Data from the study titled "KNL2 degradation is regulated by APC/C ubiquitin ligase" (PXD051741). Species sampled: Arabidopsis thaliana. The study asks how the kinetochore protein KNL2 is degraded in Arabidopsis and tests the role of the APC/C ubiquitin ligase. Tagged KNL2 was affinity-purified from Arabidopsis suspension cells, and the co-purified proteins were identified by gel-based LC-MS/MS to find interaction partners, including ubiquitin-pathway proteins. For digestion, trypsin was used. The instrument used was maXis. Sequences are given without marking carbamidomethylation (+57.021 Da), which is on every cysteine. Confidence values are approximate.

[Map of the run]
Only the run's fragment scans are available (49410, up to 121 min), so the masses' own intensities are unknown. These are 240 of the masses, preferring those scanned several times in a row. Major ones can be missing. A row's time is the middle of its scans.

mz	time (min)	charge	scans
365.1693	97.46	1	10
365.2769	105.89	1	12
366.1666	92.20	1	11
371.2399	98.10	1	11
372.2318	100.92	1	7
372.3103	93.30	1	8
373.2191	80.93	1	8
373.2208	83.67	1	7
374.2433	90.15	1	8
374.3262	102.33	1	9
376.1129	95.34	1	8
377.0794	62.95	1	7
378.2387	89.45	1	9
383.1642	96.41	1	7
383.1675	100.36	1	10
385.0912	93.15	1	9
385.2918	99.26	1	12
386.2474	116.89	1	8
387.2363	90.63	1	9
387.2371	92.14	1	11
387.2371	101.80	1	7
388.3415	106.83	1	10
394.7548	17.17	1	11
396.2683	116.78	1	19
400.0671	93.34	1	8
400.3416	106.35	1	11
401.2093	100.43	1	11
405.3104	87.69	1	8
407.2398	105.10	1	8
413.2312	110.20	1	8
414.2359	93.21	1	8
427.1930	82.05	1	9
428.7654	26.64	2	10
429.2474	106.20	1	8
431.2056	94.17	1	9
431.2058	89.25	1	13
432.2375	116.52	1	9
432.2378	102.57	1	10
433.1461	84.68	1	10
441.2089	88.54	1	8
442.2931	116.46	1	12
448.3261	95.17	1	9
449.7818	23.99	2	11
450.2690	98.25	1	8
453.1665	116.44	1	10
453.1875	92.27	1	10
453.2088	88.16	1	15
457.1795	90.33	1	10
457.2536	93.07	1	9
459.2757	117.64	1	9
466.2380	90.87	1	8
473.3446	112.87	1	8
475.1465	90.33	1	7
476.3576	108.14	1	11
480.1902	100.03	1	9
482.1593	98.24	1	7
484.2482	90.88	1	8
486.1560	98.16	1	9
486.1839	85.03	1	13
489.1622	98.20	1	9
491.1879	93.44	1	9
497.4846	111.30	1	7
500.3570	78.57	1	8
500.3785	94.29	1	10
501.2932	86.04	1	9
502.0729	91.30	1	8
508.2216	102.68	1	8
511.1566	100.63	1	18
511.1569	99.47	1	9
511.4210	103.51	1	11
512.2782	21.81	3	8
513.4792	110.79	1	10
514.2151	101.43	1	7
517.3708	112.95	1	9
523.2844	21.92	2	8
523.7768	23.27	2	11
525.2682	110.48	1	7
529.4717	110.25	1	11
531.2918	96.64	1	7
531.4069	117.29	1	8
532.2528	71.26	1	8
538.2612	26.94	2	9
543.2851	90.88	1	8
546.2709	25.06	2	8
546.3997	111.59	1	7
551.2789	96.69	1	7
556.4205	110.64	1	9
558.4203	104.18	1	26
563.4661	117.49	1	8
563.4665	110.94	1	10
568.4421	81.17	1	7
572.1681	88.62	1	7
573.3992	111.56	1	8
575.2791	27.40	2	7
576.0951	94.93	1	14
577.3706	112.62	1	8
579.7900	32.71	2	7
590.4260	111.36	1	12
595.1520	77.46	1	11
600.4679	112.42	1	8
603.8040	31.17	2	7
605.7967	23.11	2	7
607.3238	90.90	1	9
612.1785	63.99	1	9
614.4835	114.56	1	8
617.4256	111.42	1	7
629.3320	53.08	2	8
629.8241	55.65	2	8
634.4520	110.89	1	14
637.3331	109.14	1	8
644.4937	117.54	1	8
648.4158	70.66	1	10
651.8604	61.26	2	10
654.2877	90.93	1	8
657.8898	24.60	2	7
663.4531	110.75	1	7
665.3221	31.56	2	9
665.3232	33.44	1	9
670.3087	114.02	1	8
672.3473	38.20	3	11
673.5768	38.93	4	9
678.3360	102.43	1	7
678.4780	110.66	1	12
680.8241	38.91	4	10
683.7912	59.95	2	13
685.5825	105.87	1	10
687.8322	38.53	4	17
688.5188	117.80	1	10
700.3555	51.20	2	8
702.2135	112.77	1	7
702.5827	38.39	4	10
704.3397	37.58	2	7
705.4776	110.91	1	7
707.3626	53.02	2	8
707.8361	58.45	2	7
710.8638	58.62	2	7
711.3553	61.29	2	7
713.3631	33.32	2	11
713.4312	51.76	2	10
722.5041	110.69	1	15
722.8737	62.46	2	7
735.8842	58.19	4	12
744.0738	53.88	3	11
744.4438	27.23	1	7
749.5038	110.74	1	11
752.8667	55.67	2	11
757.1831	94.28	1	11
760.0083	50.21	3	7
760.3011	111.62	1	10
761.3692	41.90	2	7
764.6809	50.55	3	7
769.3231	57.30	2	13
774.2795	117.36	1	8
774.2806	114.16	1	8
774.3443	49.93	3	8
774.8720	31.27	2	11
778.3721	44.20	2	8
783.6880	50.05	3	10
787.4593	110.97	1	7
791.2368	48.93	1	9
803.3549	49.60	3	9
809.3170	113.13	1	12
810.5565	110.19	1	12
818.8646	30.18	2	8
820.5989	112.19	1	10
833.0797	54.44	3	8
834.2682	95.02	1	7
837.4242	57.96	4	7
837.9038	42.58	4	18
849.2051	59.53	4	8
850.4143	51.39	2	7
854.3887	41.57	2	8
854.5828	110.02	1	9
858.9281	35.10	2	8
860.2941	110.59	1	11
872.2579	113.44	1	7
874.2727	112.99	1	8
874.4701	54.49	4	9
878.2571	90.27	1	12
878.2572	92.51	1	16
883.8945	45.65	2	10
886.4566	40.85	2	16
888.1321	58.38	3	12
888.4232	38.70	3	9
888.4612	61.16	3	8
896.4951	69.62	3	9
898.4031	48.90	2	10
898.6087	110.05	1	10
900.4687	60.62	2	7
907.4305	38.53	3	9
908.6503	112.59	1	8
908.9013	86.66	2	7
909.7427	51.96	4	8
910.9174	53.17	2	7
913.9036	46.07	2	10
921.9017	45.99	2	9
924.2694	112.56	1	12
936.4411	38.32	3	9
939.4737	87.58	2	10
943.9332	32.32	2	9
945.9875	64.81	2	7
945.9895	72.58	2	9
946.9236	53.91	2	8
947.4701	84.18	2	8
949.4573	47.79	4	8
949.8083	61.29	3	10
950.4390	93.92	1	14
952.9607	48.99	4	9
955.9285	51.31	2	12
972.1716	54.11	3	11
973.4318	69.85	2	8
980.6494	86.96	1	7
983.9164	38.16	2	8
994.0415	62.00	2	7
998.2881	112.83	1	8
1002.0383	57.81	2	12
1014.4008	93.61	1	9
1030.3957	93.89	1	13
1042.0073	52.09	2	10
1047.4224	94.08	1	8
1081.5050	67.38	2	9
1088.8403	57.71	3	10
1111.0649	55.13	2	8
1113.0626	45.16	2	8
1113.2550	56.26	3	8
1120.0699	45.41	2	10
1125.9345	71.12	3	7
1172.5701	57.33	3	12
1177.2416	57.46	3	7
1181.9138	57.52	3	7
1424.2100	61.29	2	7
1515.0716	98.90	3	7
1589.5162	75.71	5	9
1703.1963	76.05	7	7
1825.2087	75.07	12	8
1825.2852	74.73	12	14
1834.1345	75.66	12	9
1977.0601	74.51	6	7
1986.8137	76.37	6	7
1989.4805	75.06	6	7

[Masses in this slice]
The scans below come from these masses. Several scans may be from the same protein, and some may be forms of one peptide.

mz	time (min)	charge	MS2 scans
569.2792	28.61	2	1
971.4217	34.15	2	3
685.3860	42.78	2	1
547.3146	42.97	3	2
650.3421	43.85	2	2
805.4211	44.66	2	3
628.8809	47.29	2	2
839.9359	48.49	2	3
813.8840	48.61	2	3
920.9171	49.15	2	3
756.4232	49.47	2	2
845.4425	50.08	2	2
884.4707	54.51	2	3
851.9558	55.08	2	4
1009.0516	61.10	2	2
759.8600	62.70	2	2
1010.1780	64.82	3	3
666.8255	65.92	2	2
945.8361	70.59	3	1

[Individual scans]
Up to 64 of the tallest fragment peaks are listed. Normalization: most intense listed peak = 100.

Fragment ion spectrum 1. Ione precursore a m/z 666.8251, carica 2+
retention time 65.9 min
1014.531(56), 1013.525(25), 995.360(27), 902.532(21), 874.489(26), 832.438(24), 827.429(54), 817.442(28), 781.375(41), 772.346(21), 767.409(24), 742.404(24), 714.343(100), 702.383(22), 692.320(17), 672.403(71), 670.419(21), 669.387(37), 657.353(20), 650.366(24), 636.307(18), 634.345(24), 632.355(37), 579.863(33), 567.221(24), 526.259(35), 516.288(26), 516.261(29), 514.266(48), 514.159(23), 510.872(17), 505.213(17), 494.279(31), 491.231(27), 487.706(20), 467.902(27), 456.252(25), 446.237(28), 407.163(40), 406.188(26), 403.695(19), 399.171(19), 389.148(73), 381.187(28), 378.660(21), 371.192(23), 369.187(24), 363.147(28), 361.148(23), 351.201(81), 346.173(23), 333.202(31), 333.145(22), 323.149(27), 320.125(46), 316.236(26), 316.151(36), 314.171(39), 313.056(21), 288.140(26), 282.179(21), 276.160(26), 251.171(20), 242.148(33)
Top hit: DGFSVIAEYFGK
Match probability: 99%
From: Vacuolar protein-sorting-associated protein 11 homolog (VPS11, Q9SJ40)
Assignments: 351.201 [y3], 514.266 [y4], 714.343 [y6], 827.429 [y7], 1013.525 [y9], 320.125 [b3], 407.163 [b4], 389.148 [b4-H2O], 314.171 [internal IAE]

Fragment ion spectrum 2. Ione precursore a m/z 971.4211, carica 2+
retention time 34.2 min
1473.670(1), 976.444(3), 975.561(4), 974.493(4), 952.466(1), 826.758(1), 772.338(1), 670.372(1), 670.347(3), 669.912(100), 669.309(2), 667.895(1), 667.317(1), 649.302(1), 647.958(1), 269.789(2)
Top hit: NDDTSNVATYGEDQISGR
Match probability: 60%
From: Myosin-binding protein 3 (MYOB3, Q0WNW4), if the peptide is right
Assignments: none

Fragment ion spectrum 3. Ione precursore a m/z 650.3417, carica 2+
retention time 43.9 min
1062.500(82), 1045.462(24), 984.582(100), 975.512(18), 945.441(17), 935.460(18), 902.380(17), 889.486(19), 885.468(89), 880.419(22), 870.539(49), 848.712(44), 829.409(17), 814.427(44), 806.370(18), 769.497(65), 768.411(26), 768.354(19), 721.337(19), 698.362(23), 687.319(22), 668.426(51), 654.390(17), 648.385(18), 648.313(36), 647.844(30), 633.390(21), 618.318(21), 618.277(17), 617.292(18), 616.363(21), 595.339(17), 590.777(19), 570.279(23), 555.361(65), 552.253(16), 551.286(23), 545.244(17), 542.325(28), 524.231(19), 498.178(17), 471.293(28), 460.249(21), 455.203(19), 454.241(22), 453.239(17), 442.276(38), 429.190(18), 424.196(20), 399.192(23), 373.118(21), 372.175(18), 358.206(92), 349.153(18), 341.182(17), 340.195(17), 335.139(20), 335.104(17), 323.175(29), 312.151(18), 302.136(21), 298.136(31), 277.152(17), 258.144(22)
Top hit: SDVLADDLLPNK
Match probability: 90%
From: E3 ubiquitin ligase PQT3-like (At5g47430, B9DFV2)
Assignments: 358.206 [y3], 471.293 [y4], 814.427 [y7], 885.468 [y8], 302.136 [b3], 829.409 [b8], 340.195 [y3-H2O], 341.182 [y3-NH3]

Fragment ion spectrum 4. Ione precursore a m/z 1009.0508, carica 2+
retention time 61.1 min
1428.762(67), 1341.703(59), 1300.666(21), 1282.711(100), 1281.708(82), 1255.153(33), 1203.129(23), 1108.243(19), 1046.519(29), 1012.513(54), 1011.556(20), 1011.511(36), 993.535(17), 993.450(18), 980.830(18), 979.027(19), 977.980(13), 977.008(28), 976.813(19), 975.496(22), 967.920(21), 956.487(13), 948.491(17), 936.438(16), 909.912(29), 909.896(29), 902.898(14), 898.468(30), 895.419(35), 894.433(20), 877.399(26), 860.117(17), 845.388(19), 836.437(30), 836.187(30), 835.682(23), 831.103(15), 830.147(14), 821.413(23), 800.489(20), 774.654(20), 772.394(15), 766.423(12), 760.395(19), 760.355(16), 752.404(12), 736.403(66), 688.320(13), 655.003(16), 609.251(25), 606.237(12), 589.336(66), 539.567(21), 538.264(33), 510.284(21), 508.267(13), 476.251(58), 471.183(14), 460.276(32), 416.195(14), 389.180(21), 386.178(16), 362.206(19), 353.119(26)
Top hit: VVYNIFPSGQPELIALEK
Match probability: 90%
From: hypothetical protein (AT9943_LOCUS15764, A0A7G2EXT7)
Assignments: 460.276 [y4], 1281.708 [y12], 1428.762 [y13], 362.206 [b3], 476.251 [b4], 589.336 [b5], 736.403 [b6], 389.180 [internal FPSG], 538.264 [internal YNIF], 1282.711 [y12 13C]

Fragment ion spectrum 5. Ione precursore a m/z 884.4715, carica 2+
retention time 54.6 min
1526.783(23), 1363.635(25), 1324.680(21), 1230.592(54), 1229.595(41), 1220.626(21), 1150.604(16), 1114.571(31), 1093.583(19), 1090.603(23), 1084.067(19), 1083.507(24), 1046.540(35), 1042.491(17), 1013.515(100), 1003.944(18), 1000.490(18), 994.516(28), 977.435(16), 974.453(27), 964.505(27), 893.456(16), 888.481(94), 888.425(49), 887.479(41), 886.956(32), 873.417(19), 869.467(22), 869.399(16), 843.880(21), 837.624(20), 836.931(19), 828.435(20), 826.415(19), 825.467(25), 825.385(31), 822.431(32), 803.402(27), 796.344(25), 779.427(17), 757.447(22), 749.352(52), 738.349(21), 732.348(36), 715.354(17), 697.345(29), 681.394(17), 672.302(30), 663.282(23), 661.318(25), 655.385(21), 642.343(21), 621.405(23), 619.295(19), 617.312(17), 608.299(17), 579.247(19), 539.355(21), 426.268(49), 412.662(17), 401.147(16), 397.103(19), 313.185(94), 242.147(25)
Top hit: IQALIDTPALDWQQR
Match probability: 99%
From: E3 ubiquitin ligase PQT3-like (At5g47430, B9DFV2)
Assignments: 617.312 [y4], 732.348 [y5], 1013.515 [y8], 1114.571 [y9], 1229.595 [y10], 1526.783 [y13], 242.147 [b2], 313.185 [b3], 426.268 [b4], 539.355 [b5], 1324.680 [y11-H2O], 1230.592 [y10 13C]

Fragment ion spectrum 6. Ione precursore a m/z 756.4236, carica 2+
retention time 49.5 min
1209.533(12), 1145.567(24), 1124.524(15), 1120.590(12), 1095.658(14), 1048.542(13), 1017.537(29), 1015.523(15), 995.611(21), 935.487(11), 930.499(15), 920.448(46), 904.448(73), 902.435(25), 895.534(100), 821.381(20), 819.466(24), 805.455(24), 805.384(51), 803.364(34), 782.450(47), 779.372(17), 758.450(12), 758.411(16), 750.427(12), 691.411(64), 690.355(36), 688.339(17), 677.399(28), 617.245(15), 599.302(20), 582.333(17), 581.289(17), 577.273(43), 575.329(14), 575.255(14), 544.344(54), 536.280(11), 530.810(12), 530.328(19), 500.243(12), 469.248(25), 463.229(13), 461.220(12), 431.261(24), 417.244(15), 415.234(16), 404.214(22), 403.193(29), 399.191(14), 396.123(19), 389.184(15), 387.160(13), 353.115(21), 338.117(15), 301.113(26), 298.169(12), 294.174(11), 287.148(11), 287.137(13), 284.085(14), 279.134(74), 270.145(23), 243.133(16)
Top hit: SSLETVLTVLHAGGK
Match probability: 90%
From: DNA gyrase subunit B, mitochondrial (GYRBM, Q94BZ7) (or a close relative)
Assignments: 469.248 [y5], 582.333 [y6], 782.450 [y8], 895.534 [y9], 1095.658 [y11], 930.499 [b9], 270.145 [b3-H2O], 399.191 [b4-H2O], 500.243 [b5-H2O], 599.302 [b6-H2O]

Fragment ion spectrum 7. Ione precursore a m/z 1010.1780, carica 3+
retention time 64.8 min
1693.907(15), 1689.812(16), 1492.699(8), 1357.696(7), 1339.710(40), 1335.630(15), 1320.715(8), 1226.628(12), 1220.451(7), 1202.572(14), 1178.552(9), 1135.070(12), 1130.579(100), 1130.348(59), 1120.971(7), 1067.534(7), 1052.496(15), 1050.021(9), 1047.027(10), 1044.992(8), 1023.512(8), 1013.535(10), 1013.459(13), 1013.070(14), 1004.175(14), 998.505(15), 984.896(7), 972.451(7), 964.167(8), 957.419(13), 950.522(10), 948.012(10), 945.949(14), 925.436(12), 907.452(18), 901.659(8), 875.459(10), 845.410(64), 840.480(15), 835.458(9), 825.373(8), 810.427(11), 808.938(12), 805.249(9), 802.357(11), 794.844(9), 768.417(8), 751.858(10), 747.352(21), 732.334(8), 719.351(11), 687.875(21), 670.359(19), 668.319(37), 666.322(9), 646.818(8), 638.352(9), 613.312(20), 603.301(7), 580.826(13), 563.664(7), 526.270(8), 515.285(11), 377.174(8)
Top hit: QAVLDSLIQEELPVGTPGQQSSFNISDR
Match probability: 90%
From: GYF domain-containing protein (At1g27430, F4HSW8)
Assignments: 377.174 [y3], 925.436 [y8], 1335.630 [y12], 668.319 [y12++], 747.352 [y14++], 1689.812 [y16], 845.410 [y16++], 840.480 [b8], 1226.628 [b11], 1339.710 [b12], 1693.907 [b16], 950.522 [b9-H2O], 1004.175 [prec-H2O+++]

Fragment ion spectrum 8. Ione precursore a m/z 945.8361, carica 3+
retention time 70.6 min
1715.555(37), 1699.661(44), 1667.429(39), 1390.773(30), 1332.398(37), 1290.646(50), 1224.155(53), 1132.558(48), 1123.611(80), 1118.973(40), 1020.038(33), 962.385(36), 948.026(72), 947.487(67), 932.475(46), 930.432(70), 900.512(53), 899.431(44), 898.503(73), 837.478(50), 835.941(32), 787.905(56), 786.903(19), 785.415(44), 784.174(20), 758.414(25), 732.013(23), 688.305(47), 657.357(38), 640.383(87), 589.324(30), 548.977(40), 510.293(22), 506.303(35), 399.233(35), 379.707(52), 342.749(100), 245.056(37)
Top hit: APIDLFQLPGAPVAQSVDTFQPSIAPR
Match probability: 90%
From: Probable ADP-ribosylation factor GTPase-activating protein AGD14 (AGD14, Q8RXE7)
Assignments: 640.383 [y6], 510.293 [b5], 657.357 [b6], 785.415 [b7], 898.503 [b8], 1123.611 [b11], 1390.773 [b14]

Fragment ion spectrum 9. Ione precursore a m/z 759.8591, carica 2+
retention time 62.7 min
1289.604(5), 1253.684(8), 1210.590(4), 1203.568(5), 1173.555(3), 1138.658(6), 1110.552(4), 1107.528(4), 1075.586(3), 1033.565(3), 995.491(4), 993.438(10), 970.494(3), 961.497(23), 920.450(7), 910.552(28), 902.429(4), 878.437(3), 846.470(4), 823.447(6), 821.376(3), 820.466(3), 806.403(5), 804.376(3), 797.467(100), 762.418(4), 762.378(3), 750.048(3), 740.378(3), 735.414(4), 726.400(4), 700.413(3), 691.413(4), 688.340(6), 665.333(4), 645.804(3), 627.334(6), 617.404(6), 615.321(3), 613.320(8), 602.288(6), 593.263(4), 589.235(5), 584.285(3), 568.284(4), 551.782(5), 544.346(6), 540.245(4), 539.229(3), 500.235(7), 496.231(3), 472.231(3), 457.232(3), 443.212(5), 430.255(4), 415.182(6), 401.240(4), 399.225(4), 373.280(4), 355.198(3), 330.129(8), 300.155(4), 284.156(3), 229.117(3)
Top hit: DLSPLWDLDMEGK
Match probability: 90%
From: Probable galacturonosyltransferase 7 (GAUT7, Q9ZVI7)
Assignments: 993.438 [y8], 1203.568 [y10], 602.288 [y10++], 645.804 [y11++], 229.117 [b2]

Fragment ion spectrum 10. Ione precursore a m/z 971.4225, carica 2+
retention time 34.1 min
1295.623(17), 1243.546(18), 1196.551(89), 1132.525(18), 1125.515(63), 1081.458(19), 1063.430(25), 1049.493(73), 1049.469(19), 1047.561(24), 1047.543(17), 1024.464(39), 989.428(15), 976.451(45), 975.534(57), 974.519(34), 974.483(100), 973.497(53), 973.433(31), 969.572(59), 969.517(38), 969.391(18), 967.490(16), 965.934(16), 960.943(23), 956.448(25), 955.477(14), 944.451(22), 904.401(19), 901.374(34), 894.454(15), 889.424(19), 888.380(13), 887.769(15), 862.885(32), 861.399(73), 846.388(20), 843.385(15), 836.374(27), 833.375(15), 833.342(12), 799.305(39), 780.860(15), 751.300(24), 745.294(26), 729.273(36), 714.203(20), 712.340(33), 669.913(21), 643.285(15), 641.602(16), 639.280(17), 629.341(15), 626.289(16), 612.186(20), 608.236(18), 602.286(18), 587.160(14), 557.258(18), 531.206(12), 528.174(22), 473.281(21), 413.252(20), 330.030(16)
Top hit: NDDTSNVATYGEDQISGR
Match probability: 90%
From: Myosin-binding protein 3 (MYOB3, Q0WNW4)
Assignments: 861.399 [y8], 1024.464 [y9], 1125.515 [y10], 1196.551 [y11], 1295.623 [y12], 1081.458 [b10], 843.385 [y8-H2O], 729.273 [b7-NH3], 1063.430 [b10-H2O]

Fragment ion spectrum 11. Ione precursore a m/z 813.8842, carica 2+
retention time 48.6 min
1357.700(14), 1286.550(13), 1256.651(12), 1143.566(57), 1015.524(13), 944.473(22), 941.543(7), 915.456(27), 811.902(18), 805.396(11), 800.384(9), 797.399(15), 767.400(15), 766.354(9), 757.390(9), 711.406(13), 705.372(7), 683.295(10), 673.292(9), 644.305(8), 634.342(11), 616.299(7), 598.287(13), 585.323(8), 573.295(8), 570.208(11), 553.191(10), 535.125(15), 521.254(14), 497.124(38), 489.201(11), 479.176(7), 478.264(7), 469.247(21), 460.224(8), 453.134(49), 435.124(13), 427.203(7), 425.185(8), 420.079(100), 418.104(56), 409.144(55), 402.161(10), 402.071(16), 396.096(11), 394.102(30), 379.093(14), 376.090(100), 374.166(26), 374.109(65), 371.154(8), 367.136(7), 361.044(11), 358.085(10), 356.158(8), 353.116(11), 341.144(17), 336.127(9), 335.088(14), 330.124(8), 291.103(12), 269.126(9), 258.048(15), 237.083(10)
Top hit: (+26.02)-EGQNDIFYITGESK
Match probability: 40%
From: Heat shock protein 90-2 (HSP90-2, P55737) (or a close relative), if the peptide is right
Assignments: 521.254 [y5], 634.342 [y6], 797.399 [y7], 944.473 [y8], 341.144 [b3], 570.208 [b5], 683.295 [b6], 553.191 [b5-NH3]

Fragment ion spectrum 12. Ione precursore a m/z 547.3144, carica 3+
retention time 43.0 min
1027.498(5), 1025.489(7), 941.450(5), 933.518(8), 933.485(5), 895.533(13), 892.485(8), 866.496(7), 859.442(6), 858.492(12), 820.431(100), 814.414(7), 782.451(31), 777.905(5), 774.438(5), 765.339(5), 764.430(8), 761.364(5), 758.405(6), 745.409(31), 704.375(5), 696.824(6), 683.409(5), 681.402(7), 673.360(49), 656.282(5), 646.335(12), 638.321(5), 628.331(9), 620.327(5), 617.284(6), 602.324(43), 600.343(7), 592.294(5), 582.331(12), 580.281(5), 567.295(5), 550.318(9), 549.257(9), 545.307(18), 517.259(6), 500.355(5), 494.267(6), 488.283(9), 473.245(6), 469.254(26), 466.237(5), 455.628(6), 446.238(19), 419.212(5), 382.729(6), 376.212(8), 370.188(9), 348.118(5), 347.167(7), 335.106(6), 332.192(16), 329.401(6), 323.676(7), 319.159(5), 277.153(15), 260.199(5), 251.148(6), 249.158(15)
Relative to scan 6, this peptide measures about 128.09 Da heavier. The peaks in common include that scan's y5, y6, y8 and y9.
Top hit: KSSLETVLTVLHAGGK
Match probability: 90%
From: DNA gyrase subunit B, mitochondrial (GYRBM, Q94BZ7) (or a close relative)
Assignments: 332.192 [y4], 469.254 [y5], 582.331 [y6], 681.402 [y7], 782.451 [y8], 895.533 [y9], 646.335 [b6], 323.676 [b6++], 745.409 [b7], 858.492 [b8], 764.430 [y8-H2O], 382.729 [y8-H2O++], 628.331 [b6-H2O]

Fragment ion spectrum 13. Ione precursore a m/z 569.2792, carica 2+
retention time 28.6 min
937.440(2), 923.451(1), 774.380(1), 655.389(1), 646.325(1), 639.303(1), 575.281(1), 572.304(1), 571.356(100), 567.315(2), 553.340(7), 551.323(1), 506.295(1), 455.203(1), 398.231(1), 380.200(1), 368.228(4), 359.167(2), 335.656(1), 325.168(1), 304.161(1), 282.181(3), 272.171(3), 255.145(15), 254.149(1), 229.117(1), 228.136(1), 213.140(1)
Top hit: SLYQADIDGR
Match probability: 90%
From: T23E23.10 (Q9LRA0)
Assignments: 575.281 [y5], 646.325 [y6], 774.380 [y7], 937.440 [y8]

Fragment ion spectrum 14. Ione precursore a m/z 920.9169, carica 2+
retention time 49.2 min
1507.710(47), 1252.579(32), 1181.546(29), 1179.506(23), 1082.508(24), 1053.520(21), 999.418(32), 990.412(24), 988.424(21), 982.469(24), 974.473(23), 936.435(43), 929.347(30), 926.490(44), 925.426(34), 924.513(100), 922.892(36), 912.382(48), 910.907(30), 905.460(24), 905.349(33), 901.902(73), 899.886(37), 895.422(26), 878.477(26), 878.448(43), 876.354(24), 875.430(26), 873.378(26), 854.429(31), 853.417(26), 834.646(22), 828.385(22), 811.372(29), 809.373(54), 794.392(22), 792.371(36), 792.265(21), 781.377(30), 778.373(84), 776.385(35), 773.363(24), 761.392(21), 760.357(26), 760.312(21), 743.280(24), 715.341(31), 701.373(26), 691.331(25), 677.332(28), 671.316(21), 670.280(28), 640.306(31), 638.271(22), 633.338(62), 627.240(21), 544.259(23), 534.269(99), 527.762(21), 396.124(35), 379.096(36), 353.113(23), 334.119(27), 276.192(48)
Top hit: WM(+15.99)GPSNAVEGYVPFDR
Match probability: 90%
From: Putative RNA polymerase II subunit B1 CTD phosphatase RPAP2 homolog (At5g26760, F4K1B1)
Assignments: 534.269 [y4], 633.338 [y5], 853.417 [y7], 982.469 [y8], 677.332 [y12++], 1507.710 [y14], 334.119 [b2], 760.312 [b7], 988.424 [b9], 743.280 [b7-NH3]

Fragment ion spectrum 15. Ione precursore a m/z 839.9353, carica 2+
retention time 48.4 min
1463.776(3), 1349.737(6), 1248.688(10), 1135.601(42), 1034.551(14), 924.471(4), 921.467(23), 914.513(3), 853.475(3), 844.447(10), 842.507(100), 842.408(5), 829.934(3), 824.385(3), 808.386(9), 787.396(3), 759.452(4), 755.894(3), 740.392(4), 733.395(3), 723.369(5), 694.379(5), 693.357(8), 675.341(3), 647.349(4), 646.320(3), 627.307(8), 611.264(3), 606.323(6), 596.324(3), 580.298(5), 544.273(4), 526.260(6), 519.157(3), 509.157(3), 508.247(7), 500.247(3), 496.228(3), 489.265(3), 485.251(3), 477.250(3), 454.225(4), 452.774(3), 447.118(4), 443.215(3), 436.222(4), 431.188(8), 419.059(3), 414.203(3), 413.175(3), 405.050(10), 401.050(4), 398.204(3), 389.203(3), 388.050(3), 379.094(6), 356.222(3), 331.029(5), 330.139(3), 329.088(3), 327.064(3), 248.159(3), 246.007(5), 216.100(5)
Top hit: TNNTLTIIDSGIGMTK
Match probability: 99%
From: Heat shock protein 90-2 (HSP90-2, P55737) (or a close relative)
Assignments: 248.159 [y2], 436.222 [y4], 606.323 [y6], 693.357 [y7], 808.386 [y8], 921.467 [y9], 1034.551 [y10], 1135.601 [y11], 1248.688 [y12], 1349.737 [y13], 1463.776 [y14], 216.100 [b2], 330.139 [b3], 431.188 [b4], 544.273 [b5], 675.341 [y7-H2O], 413.175 [b4-H2O], 526.260 [b5-H2O], 627.307 [b6-H2O], 740.392 [b7-H2O], 853.475 [b8-H2O]

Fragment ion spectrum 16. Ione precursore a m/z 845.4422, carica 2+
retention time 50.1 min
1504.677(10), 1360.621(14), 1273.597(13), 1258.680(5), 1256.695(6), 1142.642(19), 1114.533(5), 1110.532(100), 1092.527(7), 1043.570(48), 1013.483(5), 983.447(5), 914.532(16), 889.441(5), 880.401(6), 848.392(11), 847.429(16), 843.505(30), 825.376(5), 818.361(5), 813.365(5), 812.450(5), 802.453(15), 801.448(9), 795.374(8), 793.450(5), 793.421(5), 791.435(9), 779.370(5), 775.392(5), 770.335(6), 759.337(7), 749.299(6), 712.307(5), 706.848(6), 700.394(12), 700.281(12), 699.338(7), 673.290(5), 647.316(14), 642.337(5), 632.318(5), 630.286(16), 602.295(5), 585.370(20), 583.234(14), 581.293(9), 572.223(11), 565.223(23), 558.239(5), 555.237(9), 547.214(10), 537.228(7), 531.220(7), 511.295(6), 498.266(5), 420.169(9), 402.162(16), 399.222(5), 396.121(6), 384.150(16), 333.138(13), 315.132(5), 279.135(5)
Top hit: SFAQNVELTDPILSR
Match probability: 99%
From: DNA replication licensing factor MCM2 (MCM2, Q9LPD9)
Assignments: 585.370 [y5], 700.394 [y6], 801.448 [y7], 914.532 [y8], 1043.570 [y9], 1142.642 [y10], 1256.695 [y11], 647.316 [b6], 889.441 [b8], 793.421 [y14-NH3++], 531.220 [b5-NH3], 630.286 [b6-NH3], 759.337 [b7-NH3]

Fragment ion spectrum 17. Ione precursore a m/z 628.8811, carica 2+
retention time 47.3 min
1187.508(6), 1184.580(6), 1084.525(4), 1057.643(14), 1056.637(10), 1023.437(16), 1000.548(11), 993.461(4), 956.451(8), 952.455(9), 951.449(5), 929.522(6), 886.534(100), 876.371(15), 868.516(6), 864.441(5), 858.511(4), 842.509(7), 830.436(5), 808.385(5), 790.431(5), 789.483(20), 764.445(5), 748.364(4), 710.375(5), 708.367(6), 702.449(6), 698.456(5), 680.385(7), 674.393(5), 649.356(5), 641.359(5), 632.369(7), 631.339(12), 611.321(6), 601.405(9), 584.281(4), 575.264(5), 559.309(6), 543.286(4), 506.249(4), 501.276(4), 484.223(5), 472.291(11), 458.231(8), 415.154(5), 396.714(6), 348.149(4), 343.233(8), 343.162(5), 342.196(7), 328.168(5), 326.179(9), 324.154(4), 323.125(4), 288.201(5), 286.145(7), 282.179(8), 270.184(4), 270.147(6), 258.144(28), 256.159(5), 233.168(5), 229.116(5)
Top hit: SIGLPSTTVLIR
Match probability: 99%
From: F7F22.4 (Q9SHN6)
Assignments: 288.201 [y2], 601.405 [y5], 702.449 [y6], 789.483 [y7], 886.534 [y8], 1056.637 [y10], 258.144 [b3], 868.516 [y8-H2O]

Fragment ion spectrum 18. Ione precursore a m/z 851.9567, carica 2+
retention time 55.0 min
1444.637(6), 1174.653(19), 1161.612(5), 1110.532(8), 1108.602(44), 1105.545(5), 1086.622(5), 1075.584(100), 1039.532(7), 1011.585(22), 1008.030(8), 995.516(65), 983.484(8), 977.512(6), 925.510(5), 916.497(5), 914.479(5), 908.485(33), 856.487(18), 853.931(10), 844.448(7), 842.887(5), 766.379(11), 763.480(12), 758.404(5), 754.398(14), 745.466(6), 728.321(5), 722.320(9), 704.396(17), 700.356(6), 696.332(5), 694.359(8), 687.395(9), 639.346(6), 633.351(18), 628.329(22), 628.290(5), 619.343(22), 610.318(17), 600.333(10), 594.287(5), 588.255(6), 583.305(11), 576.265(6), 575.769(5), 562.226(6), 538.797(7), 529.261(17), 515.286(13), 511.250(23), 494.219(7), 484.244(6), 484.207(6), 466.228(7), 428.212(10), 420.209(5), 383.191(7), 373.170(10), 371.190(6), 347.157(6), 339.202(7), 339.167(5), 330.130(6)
Top hit: TVGDGVVPLVM(+15.99)PFVEK
Match probability: 90%
From: Importin N-terminal domain-containing protein (AXX17_At3g08530, A0A178VBV4)
Assignments: 619.343 [y5], 766.379 [y6], 1075.584 [y9], 1174.653 [y10], 373.170 [b4], 529.261 [b6], 628.329 [b7], 1011.585 [y9-CH4SO], 511.250 [b6-H2O], 610.318 [b7-H2O], 600.333 [a7], 371.190 [internal DGVV]

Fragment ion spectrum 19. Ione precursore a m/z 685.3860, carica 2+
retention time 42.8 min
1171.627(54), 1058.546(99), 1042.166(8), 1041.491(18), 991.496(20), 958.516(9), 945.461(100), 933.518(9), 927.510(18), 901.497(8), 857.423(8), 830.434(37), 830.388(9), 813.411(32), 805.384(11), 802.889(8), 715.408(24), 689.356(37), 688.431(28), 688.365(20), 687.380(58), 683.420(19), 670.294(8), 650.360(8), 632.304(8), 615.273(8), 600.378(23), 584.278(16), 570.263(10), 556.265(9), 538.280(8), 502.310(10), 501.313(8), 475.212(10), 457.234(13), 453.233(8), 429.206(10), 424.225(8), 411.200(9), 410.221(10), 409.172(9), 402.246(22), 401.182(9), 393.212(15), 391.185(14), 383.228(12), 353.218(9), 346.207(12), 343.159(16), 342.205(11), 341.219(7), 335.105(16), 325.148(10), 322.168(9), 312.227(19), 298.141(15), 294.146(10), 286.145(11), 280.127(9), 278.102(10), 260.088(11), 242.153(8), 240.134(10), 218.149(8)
Top hit: VVILDDDVVVQR
Match probability: 99%
From: Probable galacturonosyltransferase 7 (GAUT7, Q9ZVI7)
Assignments: 402.246 [y3], 501.313 [y4], 600.378 [y5], 715.408 [y6], 830.434 [y7], 945.461 [y8], 1058.546 [y9], 1171.627 [y10], 312.227 [b3], 813.411 [y7-NH3]

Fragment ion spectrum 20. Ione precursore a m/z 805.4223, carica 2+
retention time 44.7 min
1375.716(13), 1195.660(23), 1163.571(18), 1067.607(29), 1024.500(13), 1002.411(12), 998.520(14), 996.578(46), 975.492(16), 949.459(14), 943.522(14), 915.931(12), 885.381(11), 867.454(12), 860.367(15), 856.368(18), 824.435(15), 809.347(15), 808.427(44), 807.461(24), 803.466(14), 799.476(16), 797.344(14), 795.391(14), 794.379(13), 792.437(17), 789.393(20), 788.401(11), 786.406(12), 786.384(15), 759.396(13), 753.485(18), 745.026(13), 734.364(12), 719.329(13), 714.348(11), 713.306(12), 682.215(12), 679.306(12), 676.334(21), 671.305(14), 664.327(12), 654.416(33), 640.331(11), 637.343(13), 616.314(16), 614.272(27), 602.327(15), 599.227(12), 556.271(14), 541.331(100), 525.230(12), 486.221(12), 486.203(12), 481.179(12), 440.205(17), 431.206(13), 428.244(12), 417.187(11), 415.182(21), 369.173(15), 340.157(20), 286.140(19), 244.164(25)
Top hit: GDLEQANEVLPSIPK
Match probability: 99%
From: Coatomer subunit beta'-1 (At1g79990, Q9CAA0)
Assignments: 244.164 [y2], 541.331 [y5], 654.416 [y6], 753.485 [y7], 996.578 [y9], 1067.607 [y10], 1195.660 [y11], 286.140 [b3], 415.182 [b4], 614.272 [b6], 525.230 [b5-H2O], 486.221 [internal DLEQ]

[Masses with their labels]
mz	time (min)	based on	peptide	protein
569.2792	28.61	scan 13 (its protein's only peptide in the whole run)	SLYQADIDGR	T23E23.10 (Q9LRA0) (rests on one peptide)
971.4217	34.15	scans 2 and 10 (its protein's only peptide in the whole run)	NDDTSNVATYGEDQISGR	MYOB3 (rests on one peptide)
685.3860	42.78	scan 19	VVILDDDVVVQR	GAUT7
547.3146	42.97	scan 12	KSSLETVLTVLHAGGK	GYRBM (or a close relative)
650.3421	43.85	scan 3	SDVLADDLLPNK	At5g47430
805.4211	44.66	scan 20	GDLEQANEVLPSIPK	At1g79990
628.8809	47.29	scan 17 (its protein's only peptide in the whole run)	SIGLPSTTVLIR	F7F22.4 (Q9SHN6) (rests on one peptide)
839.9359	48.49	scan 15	TNNTLTIIDSGIGMTK	HSP90-2 (or a close relative)
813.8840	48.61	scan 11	(+26.02)-EGQNDIFYITGESK (only a guess)	HSP90-2 (or a close relative), if the peptide is right
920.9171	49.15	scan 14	WM(+15.99)GPSNAVEGYVPFDR	At5g26760
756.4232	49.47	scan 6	SSLETVLTVLHAGGK	GYRBM (or a close relative)
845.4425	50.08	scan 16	SFAQNVELTDPILSR	MCM2
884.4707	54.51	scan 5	IQALIDTPALDWQQR	At5g47430
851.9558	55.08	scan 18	TVGDGVVPLVM(+15.99)PFVEK	Importin N-terminal domain-containing protein (A0A178VBV4)
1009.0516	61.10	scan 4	VVYNIFPSGQPELIALEK	hypothetical protein (A0A7G2EXT7)
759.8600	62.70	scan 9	DLSPLWDLDMEGK	GAUT7
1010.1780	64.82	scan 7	QAVLDSLIQEELPVGTPGQQSSFNISDR	GYF domain-containing protein (F4HSW8)
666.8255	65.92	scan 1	DGFSVIAEYFGK	VPS11
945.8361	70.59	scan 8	APIDLFQLPGAPVAQSVDTFQPSIAPR	AGD14

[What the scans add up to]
- Scans 3 and 5: 2 peptides of E3 ubiquitin ligase PQT3-like (At5g47430, B9DFV2). These scans cover residues 158-172 and 336-347 of its 892 residues.
- Scans 6 and 12: 2 peptides of DNA gyrase subunit B, mitochondrial (GYRBM, Q94BZ7). These scans cover residues 173-188 of its 732 residues. Each could also come from a close relative.
- Scans 9 and 19: 2 peptides of Probable galacturonosyltransferase 7 (GAUT7, Q9ZVI7). These scans cover residues 446-470 of its 619 residues.